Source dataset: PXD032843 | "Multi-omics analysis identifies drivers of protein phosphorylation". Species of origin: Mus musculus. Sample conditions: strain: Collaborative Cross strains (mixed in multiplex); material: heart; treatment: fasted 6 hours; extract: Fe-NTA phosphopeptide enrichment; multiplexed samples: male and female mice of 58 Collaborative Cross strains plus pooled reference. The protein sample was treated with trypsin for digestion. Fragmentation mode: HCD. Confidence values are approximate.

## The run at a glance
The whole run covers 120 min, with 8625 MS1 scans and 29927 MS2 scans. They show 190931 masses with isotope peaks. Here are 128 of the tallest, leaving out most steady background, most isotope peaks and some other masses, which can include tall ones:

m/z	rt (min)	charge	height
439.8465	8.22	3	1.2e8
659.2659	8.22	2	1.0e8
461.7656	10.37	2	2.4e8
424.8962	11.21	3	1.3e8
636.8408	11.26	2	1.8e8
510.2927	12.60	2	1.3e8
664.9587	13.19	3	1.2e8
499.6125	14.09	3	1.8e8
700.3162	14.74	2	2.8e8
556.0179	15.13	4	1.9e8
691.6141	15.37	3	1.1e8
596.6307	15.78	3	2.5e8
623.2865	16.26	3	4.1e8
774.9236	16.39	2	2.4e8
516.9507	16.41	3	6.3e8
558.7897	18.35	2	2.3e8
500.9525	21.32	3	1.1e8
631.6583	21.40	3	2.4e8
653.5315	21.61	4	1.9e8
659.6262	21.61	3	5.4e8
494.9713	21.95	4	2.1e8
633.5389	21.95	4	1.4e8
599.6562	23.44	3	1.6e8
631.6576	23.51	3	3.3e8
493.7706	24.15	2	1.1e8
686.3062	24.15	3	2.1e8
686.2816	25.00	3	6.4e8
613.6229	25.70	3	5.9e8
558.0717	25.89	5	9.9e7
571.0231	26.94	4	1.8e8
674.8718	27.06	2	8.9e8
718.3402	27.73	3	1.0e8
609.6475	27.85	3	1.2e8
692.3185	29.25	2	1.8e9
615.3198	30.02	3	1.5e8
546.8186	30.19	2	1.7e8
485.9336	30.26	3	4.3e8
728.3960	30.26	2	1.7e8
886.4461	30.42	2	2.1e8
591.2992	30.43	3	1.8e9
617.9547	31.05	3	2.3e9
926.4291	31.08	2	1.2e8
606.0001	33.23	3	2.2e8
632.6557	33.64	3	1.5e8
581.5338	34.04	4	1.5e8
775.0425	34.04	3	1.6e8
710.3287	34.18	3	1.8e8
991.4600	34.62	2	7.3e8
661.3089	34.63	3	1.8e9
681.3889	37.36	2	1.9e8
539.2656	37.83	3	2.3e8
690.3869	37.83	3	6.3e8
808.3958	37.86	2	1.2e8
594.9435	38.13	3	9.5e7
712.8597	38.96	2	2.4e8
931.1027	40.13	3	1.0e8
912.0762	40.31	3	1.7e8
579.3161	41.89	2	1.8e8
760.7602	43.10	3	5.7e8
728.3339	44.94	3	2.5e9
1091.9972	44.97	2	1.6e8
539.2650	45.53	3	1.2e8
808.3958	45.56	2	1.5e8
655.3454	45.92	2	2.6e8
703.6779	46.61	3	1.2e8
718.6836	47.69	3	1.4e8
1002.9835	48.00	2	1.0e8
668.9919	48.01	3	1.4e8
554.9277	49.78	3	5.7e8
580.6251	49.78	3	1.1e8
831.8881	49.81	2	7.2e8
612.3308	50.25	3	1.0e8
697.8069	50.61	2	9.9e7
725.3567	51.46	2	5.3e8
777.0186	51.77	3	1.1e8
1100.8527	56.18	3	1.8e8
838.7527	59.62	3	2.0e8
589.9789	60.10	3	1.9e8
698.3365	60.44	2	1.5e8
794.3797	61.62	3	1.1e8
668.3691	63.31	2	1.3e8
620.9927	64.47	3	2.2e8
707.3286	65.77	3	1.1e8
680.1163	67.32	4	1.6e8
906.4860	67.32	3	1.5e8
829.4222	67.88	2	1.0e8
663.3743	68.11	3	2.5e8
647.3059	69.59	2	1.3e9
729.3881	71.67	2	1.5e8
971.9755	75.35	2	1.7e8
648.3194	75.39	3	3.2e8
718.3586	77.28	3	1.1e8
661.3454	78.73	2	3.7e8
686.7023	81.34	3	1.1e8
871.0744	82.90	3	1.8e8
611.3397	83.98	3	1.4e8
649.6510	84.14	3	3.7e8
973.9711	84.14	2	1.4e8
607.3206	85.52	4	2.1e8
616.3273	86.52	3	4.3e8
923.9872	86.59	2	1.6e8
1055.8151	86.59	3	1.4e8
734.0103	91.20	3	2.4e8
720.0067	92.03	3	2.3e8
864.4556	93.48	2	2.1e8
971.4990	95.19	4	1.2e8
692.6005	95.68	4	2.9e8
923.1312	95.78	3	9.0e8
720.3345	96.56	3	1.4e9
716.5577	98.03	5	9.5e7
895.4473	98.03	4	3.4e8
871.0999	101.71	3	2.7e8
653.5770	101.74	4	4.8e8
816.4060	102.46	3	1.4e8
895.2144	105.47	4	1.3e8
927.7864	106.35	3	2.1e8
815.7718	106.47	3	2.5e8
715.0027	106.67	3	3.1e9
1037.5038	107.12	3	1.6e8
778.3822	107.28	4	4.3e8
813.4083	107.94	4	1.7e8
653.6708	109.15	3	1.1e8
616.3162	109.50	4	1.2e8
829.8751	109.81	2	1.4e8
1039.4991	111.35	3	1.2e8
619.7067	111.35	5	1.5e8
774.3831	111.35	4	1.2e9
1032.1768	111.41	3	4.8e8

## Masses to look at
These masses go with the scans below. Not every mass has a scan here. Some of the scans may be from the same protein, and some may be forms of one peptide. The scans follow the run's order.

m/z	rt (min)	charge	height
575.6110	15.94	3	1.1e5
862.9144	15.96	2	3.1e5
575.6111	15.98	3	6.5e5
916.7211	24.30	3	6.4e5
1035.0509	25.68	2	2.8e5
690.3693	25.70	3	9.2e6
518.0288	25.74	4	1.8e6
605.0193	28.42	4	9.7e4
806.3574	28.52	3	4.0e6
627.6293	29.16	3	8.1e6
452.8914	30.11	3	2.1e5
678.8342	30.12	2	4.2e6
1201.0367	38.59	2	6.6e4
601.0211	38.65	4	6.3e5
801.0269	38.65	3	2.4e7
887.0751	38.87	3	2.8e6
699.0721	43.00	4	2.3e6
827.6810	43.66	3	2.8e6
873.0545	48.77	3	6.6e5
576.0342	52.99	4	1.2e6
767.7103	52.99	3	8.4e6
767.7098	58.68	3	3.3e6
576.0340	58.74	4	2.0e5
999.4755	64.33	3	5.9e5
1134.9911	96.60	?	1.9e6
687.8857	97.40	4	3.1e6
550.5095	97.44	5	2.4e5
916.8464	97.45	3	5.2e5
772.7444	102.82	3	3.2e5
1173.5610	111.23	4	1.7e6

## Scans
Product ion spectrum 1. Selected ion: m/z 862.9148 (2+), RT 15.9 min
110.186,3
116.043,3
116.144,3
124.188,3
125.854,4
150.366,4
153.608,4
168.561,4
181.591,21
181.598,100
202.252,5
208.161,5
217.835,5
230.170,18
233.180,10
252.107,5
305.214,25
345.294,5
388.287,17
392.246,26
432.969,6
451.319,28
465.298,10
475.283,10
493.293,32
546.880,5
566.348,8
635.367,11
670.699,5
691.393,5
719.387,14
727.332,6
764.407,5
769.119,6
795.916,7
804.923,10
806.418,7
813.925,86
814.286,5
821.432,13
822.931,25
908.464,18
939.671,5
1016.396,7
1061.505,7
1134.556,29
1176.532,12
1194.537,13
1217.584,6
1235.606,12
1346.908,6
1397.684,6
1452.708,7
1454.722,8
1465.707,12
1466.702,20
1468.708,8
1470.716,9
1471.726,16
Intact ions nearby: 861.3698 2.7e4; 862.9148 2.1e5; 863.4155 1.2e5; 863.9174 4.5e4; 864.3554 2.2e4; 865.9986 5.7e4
Labelled peaks:
813.925 → prec-H3PO4++
493.293 → b2
1134.556 → y8-H3PO4
451.319 → y1
392.246 → b1
305.214 → cleaved tag
908.464 → y6-H3PO4
719.387 → b4
821.432 → y5-H3PO4
1235.606 → y9-H3PO4
1176.532 → b9-H3PO4
635.367 → y3-H3PO4
465.298 → a2
475.283 → b2-H2O
566.348 → y2
806.418 → b5
1061.505 → b8-H3PO4
764.407 → y4-H3PO4
691.393 → a4
Best match: [TMTpro]-STPESGES[Phospho]DK[TMTpro]
Posterior probability: 99%
Protein: OTU domain-containing protein 7B (Otud7b, B2RUR8)

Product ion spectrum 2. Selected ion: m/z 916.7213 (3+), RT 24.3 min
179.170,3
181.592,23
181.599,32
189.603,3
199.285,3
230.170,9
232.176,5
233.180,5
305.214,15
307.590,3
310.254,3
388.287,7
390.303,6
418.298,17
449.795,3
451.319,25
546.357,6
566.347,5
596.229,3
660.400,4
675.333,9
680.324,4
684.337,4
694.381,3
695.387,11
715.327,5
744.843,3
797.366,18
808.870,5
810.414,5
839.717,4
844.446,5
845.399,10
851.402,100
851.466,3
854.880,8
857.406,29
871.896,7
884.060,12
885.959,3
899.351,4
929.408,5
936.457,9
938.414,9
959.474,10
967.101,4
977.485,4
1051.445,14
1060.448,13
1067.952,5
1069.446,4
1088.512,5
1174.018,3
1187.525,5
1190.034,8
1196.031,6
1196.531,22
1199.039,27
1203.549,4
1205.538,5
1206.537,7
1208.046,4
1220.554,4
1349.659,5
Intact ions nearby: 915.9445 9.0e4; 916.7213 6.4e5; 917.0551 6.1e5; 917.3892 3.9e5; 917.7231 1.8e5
Labelled peaks:
451.319 → y1
797.366 → y11-H3PO4++
418.298 → b1
305.214 → cleaved tag
884.060 → prec-H3PO4+++
695.387 → y3
959.474 → b6-H3PO4
675.333 → y9-H3PO4++
936.457 → y6-H3PO4
854.880 → y12-H3PO4++
546.357 → b2
390.303 → a1
566.347 → y2
1088.512 → b7-H3PO4
808.870 → b11-H3PO4++
810.414 → y4
1349.659 → y9-H3PO4
844.446 → b5-H3PO4
680.324 → b9-H3PO4++
1203.549 → b8-H3PO4
660.400 → b3
744.843 → b10-H3PO4++
Best match: [TMTpro]-LQNS[Phospho]DDEDREQGS[Phospho]DEDK[TMTpro]
Posterior probability: 99%
Protein: RNA polymerase-associated protein LEO1 (Leo1, Q5XJE5)

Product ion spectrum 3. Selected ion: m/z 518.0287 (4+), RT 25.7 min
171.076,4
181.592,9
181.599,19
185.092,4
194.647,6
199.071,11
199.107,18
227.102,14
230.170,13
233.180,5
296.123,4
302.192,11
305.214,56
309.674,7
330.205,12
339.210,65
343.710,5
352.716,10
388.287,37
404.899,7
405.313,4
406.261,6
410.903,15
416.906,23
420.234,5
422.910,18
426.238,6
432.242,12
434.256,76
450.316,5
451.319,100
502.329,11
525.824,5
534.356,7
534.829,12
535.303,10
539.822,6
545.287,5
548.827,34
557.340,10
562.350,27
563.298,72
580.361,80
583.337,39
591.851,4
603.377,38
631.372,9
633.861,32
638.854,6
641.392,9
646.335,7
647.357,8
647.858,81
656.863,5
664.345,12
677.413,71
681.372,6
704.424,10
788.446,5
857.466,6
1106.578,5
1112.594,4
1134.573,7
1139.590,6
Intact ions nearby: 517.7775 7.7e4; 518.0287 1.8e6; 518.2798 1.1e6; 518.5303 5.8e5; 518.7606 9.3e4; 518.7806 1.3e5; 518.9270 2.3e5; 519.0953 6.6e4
Labelled peaks:
451.319 → y1
647.858 → b6-H3PO4++
580.361 → y2
434.256 → b1
563.298 → b2
677.413 → y3
339.210 → y3++
305.214 → cleaved tag
583.337 → b5-H3PO4++
548.827 → b4++
562.350 → y2-H2O
199.107 → int EP-CO
227.102 → int EP
664.345 → b3
330.205 → y3-H2O++
535.303 → a2
646.335 → b3-H2O
534.356 → int TK[TMTpro]
539.822 → b4-H2O++
406.261 → a1
788.446 → y4-H2O
545.287 → b2-H2O
Best match: [TMTpro]-EETK[TMTpro]S[Phospho]EPEK[TMTpro]
Posterior probability: 98%
Protein: Ryanodine receptor 2 (Ryr2, E9Q401)

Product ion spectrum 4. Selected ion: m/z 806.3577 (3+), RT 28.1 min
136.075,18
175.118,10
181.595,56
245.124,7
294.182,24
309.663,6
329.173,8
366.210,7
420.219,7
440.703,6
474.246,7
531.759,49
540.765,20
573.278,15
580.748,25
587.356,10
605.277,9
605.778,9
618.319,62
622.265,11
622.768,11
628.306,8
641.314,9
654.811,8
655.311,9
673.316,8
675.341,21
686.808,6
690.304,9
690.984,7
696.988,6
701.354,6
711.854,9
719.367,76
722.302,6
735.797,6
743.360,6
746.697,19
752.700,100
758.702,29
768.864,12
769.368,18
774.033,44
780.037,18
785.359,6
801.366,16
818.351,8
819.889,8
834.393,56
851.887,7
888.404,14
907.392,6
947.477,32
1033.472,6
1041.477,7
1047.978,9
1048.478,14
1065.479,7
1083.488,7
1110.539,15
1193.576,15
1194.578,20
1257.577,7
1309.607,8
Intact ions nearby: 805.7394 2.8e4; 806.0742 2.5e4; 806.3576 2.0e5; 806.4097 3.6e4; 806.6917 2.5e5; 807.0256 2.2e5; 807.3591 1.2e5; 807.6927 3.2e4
Labelled peaks:
719.367 → y7
618.319 → y6
834.393 → y8
531.759 → b8-H3PO4++
947.477 → y9
580.748 → b8++
294.182 → b3-H3PO4++
1194.578 → y11-CH4SO isotope
136.075 → Y immonium
1110.539 → y10
1193.576 → y11-CH4SO
175.118 → y1
587.356 → b3-H3PO4
605.778 → b9-H3PO4++ isotope
605.277 → b9-H3PO4++
420.219 → y4
245.124 → y2-NH3
366.210 → b5-H3PO4++
1257.577 → y11
474.246 → y9++
686.808 → y12++
309.663 → y6++
735.797 → b10++
701.354 → y7-H2O
Best match: [TMTpro]-RGS[Phospho]GSSEDM[Oxidation]YLDTPTSASR
Posterior probability: 90%
Other candidates: [TMTpro]-RGSGS[Phospho]SEDM[Oxidation]YLDTPTSASR (prob. 5%)
Protein: Protein phosphatase 1 regulatory subunit 3A (Ppp1r3a, Q99MR9)

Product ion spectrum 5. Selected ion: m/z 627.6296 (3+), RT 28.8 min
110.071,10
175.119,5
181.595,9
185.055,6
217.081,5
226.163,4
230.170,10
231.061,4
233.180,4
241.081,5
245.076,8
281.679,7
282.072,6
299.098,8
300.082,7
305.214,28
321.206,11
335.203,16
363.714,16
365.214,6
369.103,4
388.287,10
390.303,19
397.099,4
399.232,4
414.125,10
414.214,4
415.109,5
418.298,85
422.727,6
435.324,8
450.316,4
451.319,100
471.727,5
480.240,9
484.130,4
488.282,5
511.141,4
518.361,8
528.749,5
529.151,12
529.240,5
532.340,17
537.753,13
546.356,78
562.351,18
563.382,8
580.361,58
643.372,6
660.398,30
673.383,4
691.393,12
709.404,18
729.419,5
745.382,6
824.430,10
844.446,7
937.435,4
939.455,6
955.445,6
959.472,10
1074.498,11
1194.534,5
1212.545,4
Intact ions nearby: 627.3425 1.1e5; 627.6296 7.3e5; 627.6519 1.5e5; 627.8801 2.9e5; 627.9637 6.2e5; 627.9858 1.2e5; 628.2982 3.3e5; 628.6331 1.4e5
Labelled peaks:
451.319 → y1
418.298 → b1
546.356 → b2
580.361 → y2
660.398 → b3
305.214 → cleaved tag
390.303 → a1
562.351 → y2-H2O
709.404 → y3
691.393 → y3-H2O
1074.498 → b7-H3PO4
959.472 → b6-H3PO4
824.430 → y4
518.361 → a2
245.076 → int DE
281.679 → y2-H2O++
844.446 → b5-H3PO4
643.372 → b3-NH3
939.455 → y5
217.081 → int DE-CO
729.419 → b4-H3PO4
226.163 → y1++
231.061 → int DD
Best match: [TMTpro]-LQNS[Phospho]DDDEEK[TMTpro]
Posterior probability: 99%
Protein: RNA polymerase-associated protein LEO1 (Leo1, Q5XJE5)

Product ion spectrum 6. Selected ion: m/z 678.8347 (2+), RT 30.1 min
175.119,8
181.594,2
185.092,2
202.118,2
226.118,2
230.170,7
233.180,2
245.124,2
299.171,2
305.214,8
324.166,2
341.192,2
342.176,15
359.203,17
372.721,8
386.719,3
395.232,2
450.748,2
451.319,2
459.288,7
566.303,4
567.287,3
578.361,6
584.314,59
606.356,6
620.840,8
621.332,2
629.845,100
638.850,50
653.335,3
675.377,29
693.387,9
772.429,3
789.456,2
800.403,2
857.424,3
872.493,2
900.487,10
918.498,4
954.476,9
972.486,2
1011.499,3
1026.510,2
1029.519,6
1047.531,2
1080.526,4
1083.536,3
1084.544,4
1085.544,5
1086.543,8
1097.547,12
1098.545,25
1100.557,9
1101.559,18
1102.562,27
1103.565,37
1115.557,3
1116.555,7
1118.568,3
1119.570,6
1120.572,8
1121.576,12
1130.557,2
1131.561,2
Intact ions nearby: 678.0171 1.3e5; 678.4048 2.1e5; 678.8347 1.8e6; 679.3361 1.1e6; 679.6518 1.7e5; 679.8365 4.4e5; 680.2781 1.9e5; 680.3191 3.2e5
Labelled peaks:
629.845 → prec-H3PO4++
584.314 → y5
675.377 → b4-H3PO4
359.203 → y3
342.176 → y3-NH3
900.487 → b6-H3PO4
305.214 → cleaved tag
175.119 → y1
459.288 → b2
578.361 → a3
606.356 → b3
566.303 → y5-H2O
653.335 → y6-H3PO4
857.424 → y8-H3PO4
567.287 → y5-NH3
772.429 → b5-H3PO4
800.403 → y7-H3PO4
341.192 → y3-H2O
245.124 → y2-NH3
226.118 → int PQ
185.092 → int PS
Best match: [TMTpro]-PGFS[Phospho]PQPSR
Posterior probability: 99%
Protein: Protein phosphatase 1 regulatory subunit 3A (Ppp1r3a, Q99MR9)

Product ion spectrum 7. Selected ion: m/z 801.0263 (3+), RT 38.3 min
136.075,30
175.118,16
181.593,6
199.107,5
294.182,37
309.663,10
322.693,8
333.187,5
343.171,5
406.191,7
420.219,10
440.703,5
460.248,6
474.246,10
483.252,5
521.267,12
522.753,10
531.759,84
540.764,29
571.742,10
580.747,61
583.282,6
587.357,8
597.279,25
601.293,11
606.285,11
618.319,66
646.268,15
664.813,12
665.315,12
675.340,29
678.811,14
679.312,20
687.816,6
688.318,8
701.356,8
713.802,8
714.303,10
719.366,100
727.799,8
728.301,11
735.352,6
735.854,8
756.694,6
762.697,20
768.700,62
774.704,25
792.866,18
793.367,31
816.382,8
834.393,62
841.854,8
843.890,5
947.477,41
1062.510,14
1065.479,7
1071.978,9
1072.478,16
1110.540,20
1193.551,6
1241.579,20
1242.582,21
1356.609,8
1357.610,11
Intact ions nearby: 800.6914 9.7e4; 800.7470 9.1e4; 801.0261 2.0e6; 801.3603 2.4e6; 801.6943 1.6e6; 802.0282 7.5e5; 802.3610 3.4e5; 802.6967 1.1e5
Against scan 4, this peptide measures about 15.99 Da lighter. Recurring here: that scan's y4, y6, y6++, y7, y8, y9, y9++ and y10. Shifted by that mass, divided by the ion's charge: that scan's b10++ to 727.799, y11 to 1241.579, y12++ to 678.811.
Labelled peaks:
719.366 → y7
531.759 → b8-H3PO4++
618.319 → y6
834.393 → y8
580.747 → b8++
947.477 → y9
294.182 → b3-H3PO4++
793.367 → b12-H3PO4++ isotope
136.075 → Y immonium
597.279 → b9-H3PO4++
1242.582 → y11 isotope
1110.540 → y10
679.312 → y12++ isotope
1241.579 → y11
792.866 → b12-H3PO4++
175.118 → y1
646.268 → b9++
678.811 → y12++
1062.510 → b8-H3PO4
521.267 → y5
601.293 → y6-NH3
728.301 → b10++ isotope
1357.610 → y12 isotope
309.663 → y6++
571.742 → b8-H2O++
420.219 → y4
474.246 → y9++
701.356 → y7-H2O
727.799 → b10++
1356.609 → y12
841.854 → b12++
816.382 → y8-H2O
587.357 → b3-H3PO4
322.693 → b4-H3PO4++
735.854 → b11-H3PO4++ isotope
406.191 → b5-H2O++
1193.551 → b9-H3PO4
735.352 → b11-H3PO4++
199.107 → int TP
343.171 → b3++
333.187 → y3
Best match: [TMTpro]-RGS[Phospho]GSSEDMYLDTPTSASR
Posterior probability: 99%
Protein: Protein phosphatase 1 regulatory subunit 3A (Ppp1r3a, Q99MR9)

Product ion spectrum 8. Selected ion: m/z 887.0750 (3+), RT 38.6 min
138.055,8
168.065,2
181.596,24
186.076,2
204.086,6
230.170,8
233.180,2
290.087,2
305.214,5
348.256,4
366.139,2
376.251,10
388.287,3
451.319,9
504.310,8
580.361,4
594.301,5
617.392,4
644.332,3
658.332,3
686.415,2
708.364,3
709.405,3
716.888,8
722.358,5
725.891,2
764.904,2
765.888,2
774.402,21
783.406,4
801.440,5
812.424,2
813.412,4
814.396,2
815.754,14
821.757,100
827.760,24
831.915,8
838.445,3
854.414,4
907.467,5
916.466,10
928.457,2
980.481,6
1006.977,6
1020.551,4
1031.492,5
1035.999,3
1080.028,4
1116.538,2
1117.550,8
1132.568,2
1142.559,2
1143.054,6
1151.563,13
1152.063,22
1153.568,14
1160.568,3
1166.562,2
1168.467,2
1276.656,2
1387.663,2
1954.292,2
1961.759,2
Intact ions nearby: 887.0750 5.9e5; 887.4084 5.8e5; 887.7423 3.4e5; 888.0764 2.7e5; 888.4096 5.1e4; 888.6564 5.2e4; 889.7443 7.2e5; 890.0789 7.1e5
Labelled peaks:
774.402 → y10-H3PO4++
916.466 → b6-H3PO4
376.251 → b1
451.319 → y1
831.915 → y11-H3PO4++
504.310 → b2
716.888 → y9-H3PO4++
907.467 → y5-H3PO4
1031.492 → b7-H3PO4
801.440 → b5-H3PO4
305.214 → cleaved tag
722.358 → b10-H3PO4++
594.301 → b8-H3PO4++
580.361 → y2
1020.551 → y6-H3PO4
617.392 → b3
348.256 → a1
854.414 → prec-H3PO4+++
709.405 → y3
838.445 → y4
658.332 → b9-H3PO4++
686.415 → b4-H3PO4
Best match: [TMTpro]-AQIS[Phospho]DDDRQQLS[Phospho]EEEK[TMTpro]
Posterior probability: 99%
Protein: RNA polymerase-associated protein LEO1 (Leo1, Q5XJE5)

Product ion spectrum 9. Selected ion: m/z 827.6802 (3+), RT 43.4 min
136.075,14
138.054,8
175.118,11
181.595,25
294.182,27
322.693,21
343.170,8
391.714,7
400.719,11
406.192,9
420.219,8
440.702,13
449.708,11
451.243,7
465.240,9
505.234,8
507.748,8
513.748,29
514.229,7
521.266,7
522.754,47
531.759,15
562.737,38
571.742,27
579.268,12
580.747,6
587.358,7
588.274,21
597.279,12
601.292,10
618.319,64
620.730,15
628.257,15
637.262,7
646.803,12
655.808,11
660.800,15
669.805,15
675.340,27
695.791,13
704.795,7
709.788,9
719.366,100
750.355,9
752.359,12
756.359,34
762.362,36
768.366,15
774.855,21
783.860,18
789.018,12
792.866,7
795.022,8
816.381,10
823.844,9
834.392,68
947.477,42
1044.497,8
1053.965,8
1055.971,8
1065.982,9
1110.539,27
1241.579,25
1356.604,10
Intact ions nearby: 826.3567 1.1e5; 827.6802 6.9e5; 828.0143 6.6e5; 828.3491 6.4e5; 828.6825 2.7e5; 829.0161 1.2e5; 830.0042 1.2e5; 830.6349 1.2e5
Against scan 7, this peptide measures about 79.96 Da heavier. Shared peaks include that scan's y5, y6, y7, y8, y9, y10, y11 and y12. Moved by the same mass, divided by the ion's charge: that scan's b8++ to 620.730.
Labelled peaks:
719.366 → y7
834.392 → y8
618.319 → y6
947.477 → y9
294.182 → b3-H3PO4++
1110.539 → y10
571.742 → b8-H3PO4++
1241.579 → y11
322.693 → b4-H3PO4++
620.730 → b8++
669.805 → y12-H2O++
136.075 → Y immonium
449.708 → b6-H3PO4++
175.118 → y1
1356.604 → y12
601.292 → y6-NH3
816.381 → y8-H2O
465.240 → y9-H2O++
406.192 → b5-H3PO4++
795.022 → prec-H3PO4+++
420.219 → y4
343.170 → b3++
587.358 → b3-H3PO4
521.266 → y5
637.262 → b9-H3PO4++
514.229 → b7-H3PO4++
Best match: [TMTpro]-RGS[Phospho]GS[Phospho]SEDMYLDTPTSASR
Posterior probability: 90%
Other candidates: [TMTpro]-RGS[Phospho]GSS[Phospho]EDMYLDTPTSASR (prob. 5%)
Protein: Protein phosphatase 1 regulatory subunit 3A (Ppp1r3a, Q99MR9)

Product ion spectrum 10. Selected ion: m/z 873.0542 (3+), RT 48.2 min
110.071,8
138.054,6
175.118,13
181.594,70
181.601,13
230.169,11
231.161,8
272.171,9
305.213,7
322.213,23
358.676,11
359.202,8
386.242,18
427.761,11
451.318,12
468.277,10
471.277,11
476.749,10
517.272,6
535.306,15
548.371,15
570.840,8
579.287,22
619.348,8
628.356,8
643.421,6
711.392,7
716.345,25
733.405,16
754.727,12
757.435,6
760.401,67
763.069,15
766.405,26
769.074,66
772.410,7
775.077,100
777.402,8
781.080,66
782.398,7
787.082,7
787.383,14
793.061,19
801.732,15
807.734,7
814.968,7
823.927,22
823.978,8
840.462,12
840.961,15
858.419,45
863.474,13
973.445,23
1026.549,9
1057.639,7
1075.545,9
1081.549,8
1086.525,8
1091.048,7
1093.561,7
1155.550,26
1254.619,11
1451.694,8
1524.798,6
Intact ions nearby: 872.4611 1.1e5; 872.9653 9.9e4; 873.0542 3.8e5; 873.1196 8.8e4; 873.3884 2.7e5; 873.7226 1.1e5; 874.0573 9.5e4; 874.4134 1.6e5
Labelled peaks:
858.419 → y8
1155.550 → y11-H3PO4
716.345 → y6
322.213 → b3-H3PO4++
973.445 → y9
579.287 → y5
386.242 → b4-H3PO4++
787.383 → y7
175.118 → y1
358.676 → y6++
1254.619 → y12-H3PO4
476.749 → b5-H3PO4++
272.171 → y2
110.071 → H immonium
1086.525 → y10
231.161 → b1++
359.202 → y3
305.213 → cleaved tag
643.421 → b3-H3PO4
Best match: [TMTpro]-RIS[Phospho]QT[Phospho]SQVS[Phospho]IDAAHGYSPR
Posterior probability: 90%
Other candidates: [TMTpro]-RIS[Phospho]QTS[Phospho]QVS[Phospho]IDAAHGYSPR (prob. 10%)
Protein: Ryanodine receptor 2 (Ryr2, E9Q401)

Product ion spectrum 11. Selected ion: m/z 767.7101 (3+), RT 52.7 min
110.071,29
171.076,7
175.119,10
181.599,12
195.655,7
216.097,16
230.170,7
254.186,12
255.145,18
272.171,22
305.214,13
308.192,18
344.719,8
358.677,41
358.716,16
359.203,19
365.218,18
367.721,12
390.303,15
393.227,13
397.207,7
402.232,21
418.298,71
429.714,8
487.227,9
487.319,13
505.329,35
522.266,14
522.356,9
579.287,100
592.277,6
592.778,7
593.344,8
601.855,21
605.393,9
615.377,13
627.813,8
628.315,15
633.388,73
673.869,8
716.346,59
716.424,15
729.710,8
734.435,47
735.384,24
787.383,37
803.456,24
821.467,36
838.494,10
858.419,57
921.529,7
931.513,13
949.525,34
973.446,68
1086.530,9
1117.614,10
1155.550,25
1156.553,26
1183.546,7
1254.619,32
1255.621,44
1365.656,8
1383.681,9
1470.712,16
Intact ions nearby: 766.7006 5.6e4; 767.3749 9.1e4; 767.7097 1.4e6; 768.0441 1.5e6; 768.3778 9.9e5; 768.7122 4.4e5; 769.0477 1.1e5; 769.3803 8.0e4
Relative to scan 10, the neutral mass is about 316.03 Da lighter. The peaks in common include scan 10's y3, y5, y6, y6++, y7, y8, y9 and y10.
Labelled peaks:
579.287 → y5
633.388 → b3
418.298 → b1
973.446 → y9
716.346 → y6
858.419 → y8
734.435 → b4
1255.621 → y12-H3PO4 isotope
358.677 → y6++
787.383 → y7
821.467 → b5
505.329 → b2
949.525 → b6
1254.619 → y12-H3PO4
110.071 → H immonium
1156.553 → y11-H3PO4 isotope
1155.550 → y11-H3PO4
803.456 → b5-H2O
272.171 → y2
359.203 → y3
255.145 → y2-NH3
216.097 → int SQ
716.424 → b4-H2O
390.303 → a1
522.266 → y4
305.214 → cleaved tag
931.513 → b6-H2O
615.377 → b3-H2O
487.319 → b2-H2O
175.119 → y1
1117.614 → b8-H3PO4
1086.530 → y10
605.393 → a3
487.227 → y9++
429.714 → y8++
627.813 → y12-H3PO4++
921.529 → a6
Best match: [TMTpro]-ISQTSQVS[Phospho]IDAAHGYSPR
Posterior probability: 99%
Protein: Ryanodine receptor 2 (Ryr2, E9Q401)

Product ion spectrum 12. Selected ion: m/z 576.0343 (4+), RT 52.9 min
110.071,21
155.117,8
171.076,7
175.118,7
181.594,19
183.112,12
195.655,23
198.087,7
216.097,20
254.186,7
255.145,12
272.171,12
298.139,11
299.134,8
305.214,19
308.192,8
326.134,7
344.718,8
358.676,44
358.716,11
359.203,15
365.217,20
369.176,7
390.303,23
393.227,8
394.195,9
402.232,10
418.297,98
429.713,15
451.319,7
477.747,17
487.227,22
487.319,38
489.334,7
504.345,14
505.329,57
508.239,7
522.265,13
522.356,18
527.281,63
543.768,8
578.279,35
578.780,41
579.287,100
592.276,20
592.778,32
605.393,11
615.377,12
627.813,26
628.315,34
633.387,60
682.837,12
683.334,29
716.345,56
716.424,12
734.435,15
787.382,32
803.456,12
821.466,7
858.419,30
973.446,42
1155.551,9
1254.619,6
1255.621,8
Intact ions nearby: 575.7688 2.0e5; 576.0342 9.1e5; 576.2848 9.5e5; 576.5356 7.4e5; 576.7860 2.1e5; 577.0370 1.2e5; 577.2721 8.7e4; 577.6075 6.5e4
The same neutral mass as scan 11, at another charge and at about the same time. Recurring here: scan 11's y5, y6, y6++, y7, y8, y8++, y9 and y9++.
Labelled peaks:
579.287 → y5
418.297 → b1
633.387 → b3
505.329 → b2
716.345 → y6
358.676 → y6++
973.446 → y9
578.780 → y11-H3PO4++ isotope
487.319 → b2-H2O
578.279 → y11-H3PO4++
628.315 → y12-H3PO4++ isotope
787.382 → y7
858.419 → y8
627.813 → y12-H3PO4++
390.303 → a1
487.227 → y9++
110.071 → H immonium
216.097 → int SQ
305.214 → cleaved tag
429.713 → y8++
734.435 → b4
359.203 → y3
522.265 → y4
272.171 → y2
716.424 → b4-H2O
803.456 → b5-H2O
255.145 → y2-NH3
615.377 → b3-H2O
605.393 → a3
1155.551 → y11-H3PO4
394.195 → y7++
1255.621 → y12-H3PO4 isotope
543.768 → y10++
821.466 → b5
175.118 → y1
198.087 → int SQ-H2O
1254.619 → y12-H3PO4
Best match: [TMTpro]-ISQTSQVS[Phospho]IDAAHGYSPR
Posterior probability: 99%
Protein: Ryanodine receptor 2 (Ryr2, E9Q401)

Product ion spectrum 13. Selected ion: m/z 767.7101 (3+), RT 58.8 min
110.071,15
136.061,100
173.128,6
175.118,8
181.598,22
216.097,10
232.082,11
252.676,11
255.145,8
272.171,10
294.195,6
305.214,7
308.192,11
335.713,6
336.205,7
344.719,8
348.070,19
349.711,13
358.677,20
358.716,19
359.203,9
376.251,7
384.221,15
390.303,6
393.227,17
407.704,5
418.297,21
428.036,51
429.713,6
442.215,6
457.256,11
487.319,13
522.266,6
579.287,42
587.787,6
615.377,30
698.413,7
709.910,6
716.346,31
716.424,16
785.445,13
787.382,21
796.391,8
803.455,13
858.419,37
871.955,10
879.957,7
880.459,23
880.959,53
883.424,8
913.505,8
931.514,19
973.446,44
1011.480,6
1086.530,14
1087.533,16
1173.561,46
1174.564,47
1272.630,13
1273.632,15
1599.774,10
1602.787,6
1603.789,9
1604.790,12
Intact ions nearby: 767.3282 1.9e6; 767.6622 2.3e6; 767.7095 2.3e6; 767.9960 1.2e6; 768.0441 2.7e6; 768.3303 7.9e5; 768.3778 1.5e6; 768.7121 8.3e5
The same precursor as scan 11, but 6 min later. A modification may sit on another residue here, which would move the fragments between the two sites. Recurring here: scan 11's y5, y6, y6++, y7, y8, y8++, y9 and y10.
Labelled peaks:
1174.564 → y11 isotope
1173.561 → y11
973.446 → y9
579.287 → y5
858.419 → y8
716.346 → y6
615.377 → b3-H3PO4
787.382 → y7
418.297 → b1
358.677 → y6++
931.514 → b6-H3PO4
716.424 → b4-H3PO4
1087.533 → y10 isotope
1273.632 → y12 isotope
110.071 → H immonium
1086.530 → y10
803.455 → b5-H3PO4
487.319 → b2-H3PO4
1272.630 → y12
216.097 → int SQ
272.171 → y2
359.203 → y3
883.424 → b5-H2O
255.145 → y2-NH3
175.118 → y1
796.391 → b4-H2O
305.214 → cleaved tag
390.303 → a1
522.266 → y4
1011.480 → b6-H2O
429.713 → y8++
Best match: [TMTpro]-IS[Phospho]QTSQVSIDAAHGYSPR
Posterior probability: 99%
Protein: Ryanodine receptor 2 (Ryr2, E9Q401)

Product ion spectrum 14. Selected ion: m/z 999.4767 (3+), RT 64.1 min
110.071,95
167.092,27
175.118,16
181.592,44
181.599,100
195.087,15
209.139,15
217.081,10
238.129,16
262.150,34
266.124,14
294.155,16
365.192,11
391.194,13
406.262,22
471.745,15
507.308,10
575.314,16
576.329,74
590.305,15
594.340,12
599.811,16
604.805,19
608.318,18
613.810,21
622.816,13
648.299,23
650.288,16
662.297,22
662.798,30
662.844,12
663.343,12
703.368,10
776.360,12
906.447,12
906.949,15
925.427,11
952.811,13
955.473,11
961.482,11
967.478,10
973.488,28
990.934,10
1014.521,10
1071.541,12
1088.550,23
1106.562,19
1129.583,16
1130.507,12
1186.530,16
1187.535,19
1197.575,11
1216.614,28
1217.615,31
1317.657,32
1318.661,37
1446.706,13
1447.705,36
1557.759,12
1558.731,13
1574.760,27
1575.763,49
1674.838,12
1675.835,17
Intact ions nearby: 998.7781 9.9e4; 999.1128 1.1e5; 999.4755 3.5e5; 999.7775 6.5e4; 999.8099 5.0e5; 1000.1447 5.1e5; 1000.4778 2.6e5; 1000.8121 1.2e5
Labelled peaks:
110.071 → H immonium
576.329 → b3-H3PO4
1575.763 → y14 isotope
1318.661 → y12 isotope
262.150 → y2
1317.657 → y12
1217.615 → y11 isotope
662.798 → b10++ isotope
1216.614 → y11
1574.760 → y14
1088.550 → b9-H3PO4
662.297 → b10++
406.262 → b1
1187.535 → b9 isotope
1129.583 → y10
175.118 → y1
575.314 → y5
1186.530 → b9
599.811 → y11-H2O++
294.155 → int GHV
266.124 → int AGH
391.194 → y3
1446.706 → y13
663.343 → b11-H3PO4++ isotope
662.844 → b11-H3PO4++
925.427 → b6-H2O
365.192 → int HVQ
703.368 → y6
507.308 → b2
Best match: [TMTpro]-TTS[Phospho]PATDAGHVQETSEPSLQALESR
Posterior probability: 70%
Other candidates: [TMTpro]-TTSPAT[Phospho]DAGHVQETSEPSLQALESR (prob. 25%)
Protein: Aminoacyl tRNA synthase complex-interacting multifunctional protein 2 (Aimp2, Q8R010)

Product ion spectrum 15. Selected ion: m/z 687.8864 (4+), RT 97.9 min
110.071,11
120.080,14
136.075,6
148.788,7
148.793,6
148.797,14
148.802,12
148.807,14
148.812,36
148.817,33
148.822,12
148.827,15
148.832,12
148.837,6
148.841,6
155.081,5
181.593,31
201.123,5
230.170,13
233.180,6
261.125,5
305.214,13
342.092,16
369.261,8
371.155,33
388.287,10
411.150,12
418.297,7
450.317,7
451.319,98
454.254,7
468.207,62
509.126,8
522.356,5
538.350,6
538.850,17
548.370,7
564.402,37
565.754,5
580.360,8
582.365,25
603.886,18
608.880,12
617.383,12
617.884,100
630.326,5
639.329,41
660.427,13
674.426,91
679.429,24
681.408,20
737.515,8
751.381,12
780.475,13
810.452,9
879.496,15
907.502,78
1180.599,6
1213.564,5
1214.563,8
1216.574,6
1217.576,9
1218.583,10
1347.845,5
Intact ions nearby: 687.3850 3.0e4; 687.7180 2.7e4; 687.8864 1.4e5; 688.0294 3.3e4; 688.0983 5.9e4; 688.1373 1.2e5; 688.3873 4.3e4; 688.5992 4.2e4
Labelled peaks:
617.884 → b6++
451.319 → y1
674.426 → b7++
564.402 → y2
582.365 → b5++
679.429 → y3
538.850 → b4++
879.496 → b11-H3PO4++
305.214 → cleaved tag
780.475 → y4
608.880 → b6-H2O++
509.126 → int PS[Phospho]ED
369.261 → b1++
737.515 → b1
1347.845 → b7
Best match: [TMTpro]-K[TMTpro]PLESALPS[Phospho]EDLTDLK[TMTpro]
Posterior probability: 99%
Protein: Ryanodine receptor 2 (Ryr2, E9Q401)

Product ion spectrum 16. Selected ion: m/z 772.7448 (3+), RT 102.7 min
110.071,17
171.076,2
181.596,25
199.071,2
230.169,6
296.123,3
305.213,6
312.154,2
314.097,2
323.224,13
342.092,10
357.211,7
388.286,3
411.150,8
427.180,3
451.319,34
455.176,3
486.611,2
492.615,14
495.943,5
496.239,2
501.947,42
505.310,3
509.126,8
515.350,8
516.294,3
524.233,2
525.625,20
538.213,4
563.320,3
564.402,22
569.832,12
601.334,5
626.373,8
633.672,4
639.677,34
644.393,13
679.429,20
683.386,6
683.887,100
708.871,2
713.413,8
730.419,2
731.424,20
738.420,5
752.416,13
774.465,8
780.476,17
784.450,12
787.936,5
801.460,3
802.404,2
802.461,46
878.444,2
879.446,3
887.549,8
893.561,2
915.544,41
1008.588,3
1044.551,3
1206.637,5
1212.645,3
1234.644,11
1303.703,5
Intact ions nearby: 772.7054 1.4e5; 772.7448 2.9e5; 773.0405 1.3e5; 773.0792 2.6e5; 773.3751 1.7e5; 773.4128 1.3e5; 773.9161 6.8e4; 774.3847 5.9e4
Relative to scan 15, this peptide measures about 432.30 Da lighter. Shared peaks include scan 15's y1, y2, y3 and y4. Moved by the same mass: scan 15's b7 to 915.544 (b6 here).
Labelled peaks:
802.461 → b5
915.544 → b6
451.319 → y1
564.402 → y2
731.424 → b4
679.429 → y3
780.476 → y4
644.393 → b3
784.450 → b5-H2O
515.350 → b2
713.413 → b4-H2O
509.126 → int PS[Phospho]ED
887.549 → a6
774.465 → a5
305.213 → cleaved tag
1303.703 → y9-H3PO4
787.936 → y12-H3PO4++
1008.588 → y6
893.561 → y5
Best match: [TMTpro]-PLESALPS[Phospho]EDLTDLK[TMTpro]
Posterior probability: 99%
Protein: Ryanodine receptor 2 (Ryr2, E9Q401)

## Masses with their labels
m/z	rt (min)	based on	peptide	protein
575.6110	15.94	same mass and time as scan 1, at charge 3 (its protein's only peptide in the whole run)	[TMTpro]-STPESGES[Phospho]DK[TMTpro]	Otud7b (rests on one peptide)
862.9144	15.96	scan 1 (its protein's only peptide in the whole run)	[TMTpro]-STPESGES[Phospho]DK[TMTpro]	Otud7b (rests on one peptide)
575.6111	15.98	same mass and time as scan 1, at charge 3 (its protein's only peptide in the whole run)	[TMTpro]-STPESGES[Phospho]DK[TMTpro]	Otud7b (rests on one peptide)
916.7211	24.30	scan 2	[TMTpro]-LQNS[Phospho]DDEDREQGS[Phospho]DEDK[TMTpro]	Leo1
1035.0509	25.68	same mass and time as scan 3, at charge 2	[TMTpro]-EETK[TMTpro]S[Phospho]EPEK[TMTpro]	Ryr2
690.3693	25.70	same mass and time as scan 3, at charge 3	[TMTpro]-EETK[TMTpro]S[Phospho]EPEK[TMTpro]	Ryr2
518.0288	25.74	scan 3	[TMTpro]-EETK[TMTpro]S[Phospho]EPEK[TMTpro]	Ryr2
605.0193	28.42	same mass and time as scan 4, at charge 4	[TMTpro]-RGS[Phospho]GSSEDM[Oxidation]YLDTPTSASR (site uncertain)	Ppp1r3a
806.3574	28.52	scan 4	[TMTpro]-RGS[Phospho]GSSEDM[Oxidation]YLDTPTSASR (site uncertain)	Ppp1r3a
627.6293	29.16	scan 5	[TMTpro]-LQNS[Phospho]DDDEEK[TMTpro]	Leo1
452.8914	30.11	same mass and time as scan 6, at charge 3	[TMTpro]-PGFS[Phospho]PQPSR	Ppp1r3a
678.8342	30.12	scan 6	[TMTpro]-PGFS[Phospho]PQPSR	Ppp1r3a
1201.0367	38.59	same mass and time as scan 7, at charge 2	[TMTpro]-RGS[Phospho]GSSEDMYLDTPTSASR	Ppp1r3a
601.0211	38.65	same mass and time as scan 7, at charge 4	[TMTpro]-RGS[Phospho]GSSEDMYLDTPTSASR	Ppp1r3a
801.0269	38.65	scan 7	[TMTpro]-RGS[Phospho]GSSEDMYLDTPTSASR	Ppp1r3a
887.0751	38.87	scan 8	[TMTpro]-AQIS[Phospho]DDDRQQLS[Phospho]EEEK[TMTpro]	Leo1
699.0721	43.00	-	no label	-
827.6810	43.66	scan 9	[TMTpro]-RGS[Phospho]GS[Phospho]SEDMYLDTPTSASR (site uncertain)	Ppp1r3a
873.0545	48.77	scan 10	[TMTpro]-RIS[Phospho]QT[Phospho]SQVS[Phospho]IDAAHGYSPR (site uncertain)	Ryr2
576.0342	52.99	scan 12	[TMTpro]-ISQTSQVS[Phospho]IDAAHGYSPR	Ryr2
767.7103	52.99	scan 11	[TMTpro]-ISQTSQVS[Phospho]IDAAHGYSPR	Ryr2
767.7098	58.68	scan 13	[TMTpro]-IS[Phospho]QTSQVSIDAAHGYSPR	Ryr2
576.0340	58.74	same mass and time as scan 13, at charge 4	[TMTpro]-IS[Phospho]QTSQVSIDAAHGYSPR	Ryr2
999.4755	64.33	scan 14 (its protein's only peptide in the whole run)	[TMTpro]-TTS[Phospho]PATDAGHVQETSEPSLQALESR (site uncertain)	Aimp2 (rests on one peptide)
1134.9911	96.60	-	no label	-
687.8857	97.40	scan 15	[TMTpro]-K[TMTpro]PLESALPS[Phospho]EDLTDLK[TMTpro]	Ryr2
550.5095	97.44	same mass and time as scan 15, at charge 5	[TMTpro]-K[TMTpro]PLESALPS[Phospho]EDLTDLK[TMTpro]	Ryr2
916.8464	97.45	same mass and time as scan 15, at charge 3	[TMTpro]-K[TMTpro]PLESALPS[Phospho]EDLTDLK[TMTpro]	Ryr2
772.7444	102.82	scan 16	[TMTpro]-PLESALPS[Phospho]EDLTDLK[TMTpro]	Ryr2
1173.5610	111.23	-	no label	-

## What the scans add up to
- Scans 2, 5 and 8: 3 peptides of RNA polymerase-associated protein LEO1 (Leo1, Q5XJE5). These scans cover residues 159-185 and 195-210 of its 667 residues.
- Scans 3, 10, 11, 12, 13, 15 and 16: 5 peptides of Ryanodine receptor 2 (Ryr2, E9Q401). These scans cover residues 2805-2823, 4351-4366 and 4431-4439 of its 4966 residues.
- Scans 4, 6, 7 and 9: 2 peptides of Protein phosphatase 1 regulatory subunit 3A (Ppp1r3a, Q99MR9). These scans cover residues 37-64 of its 1089 residues.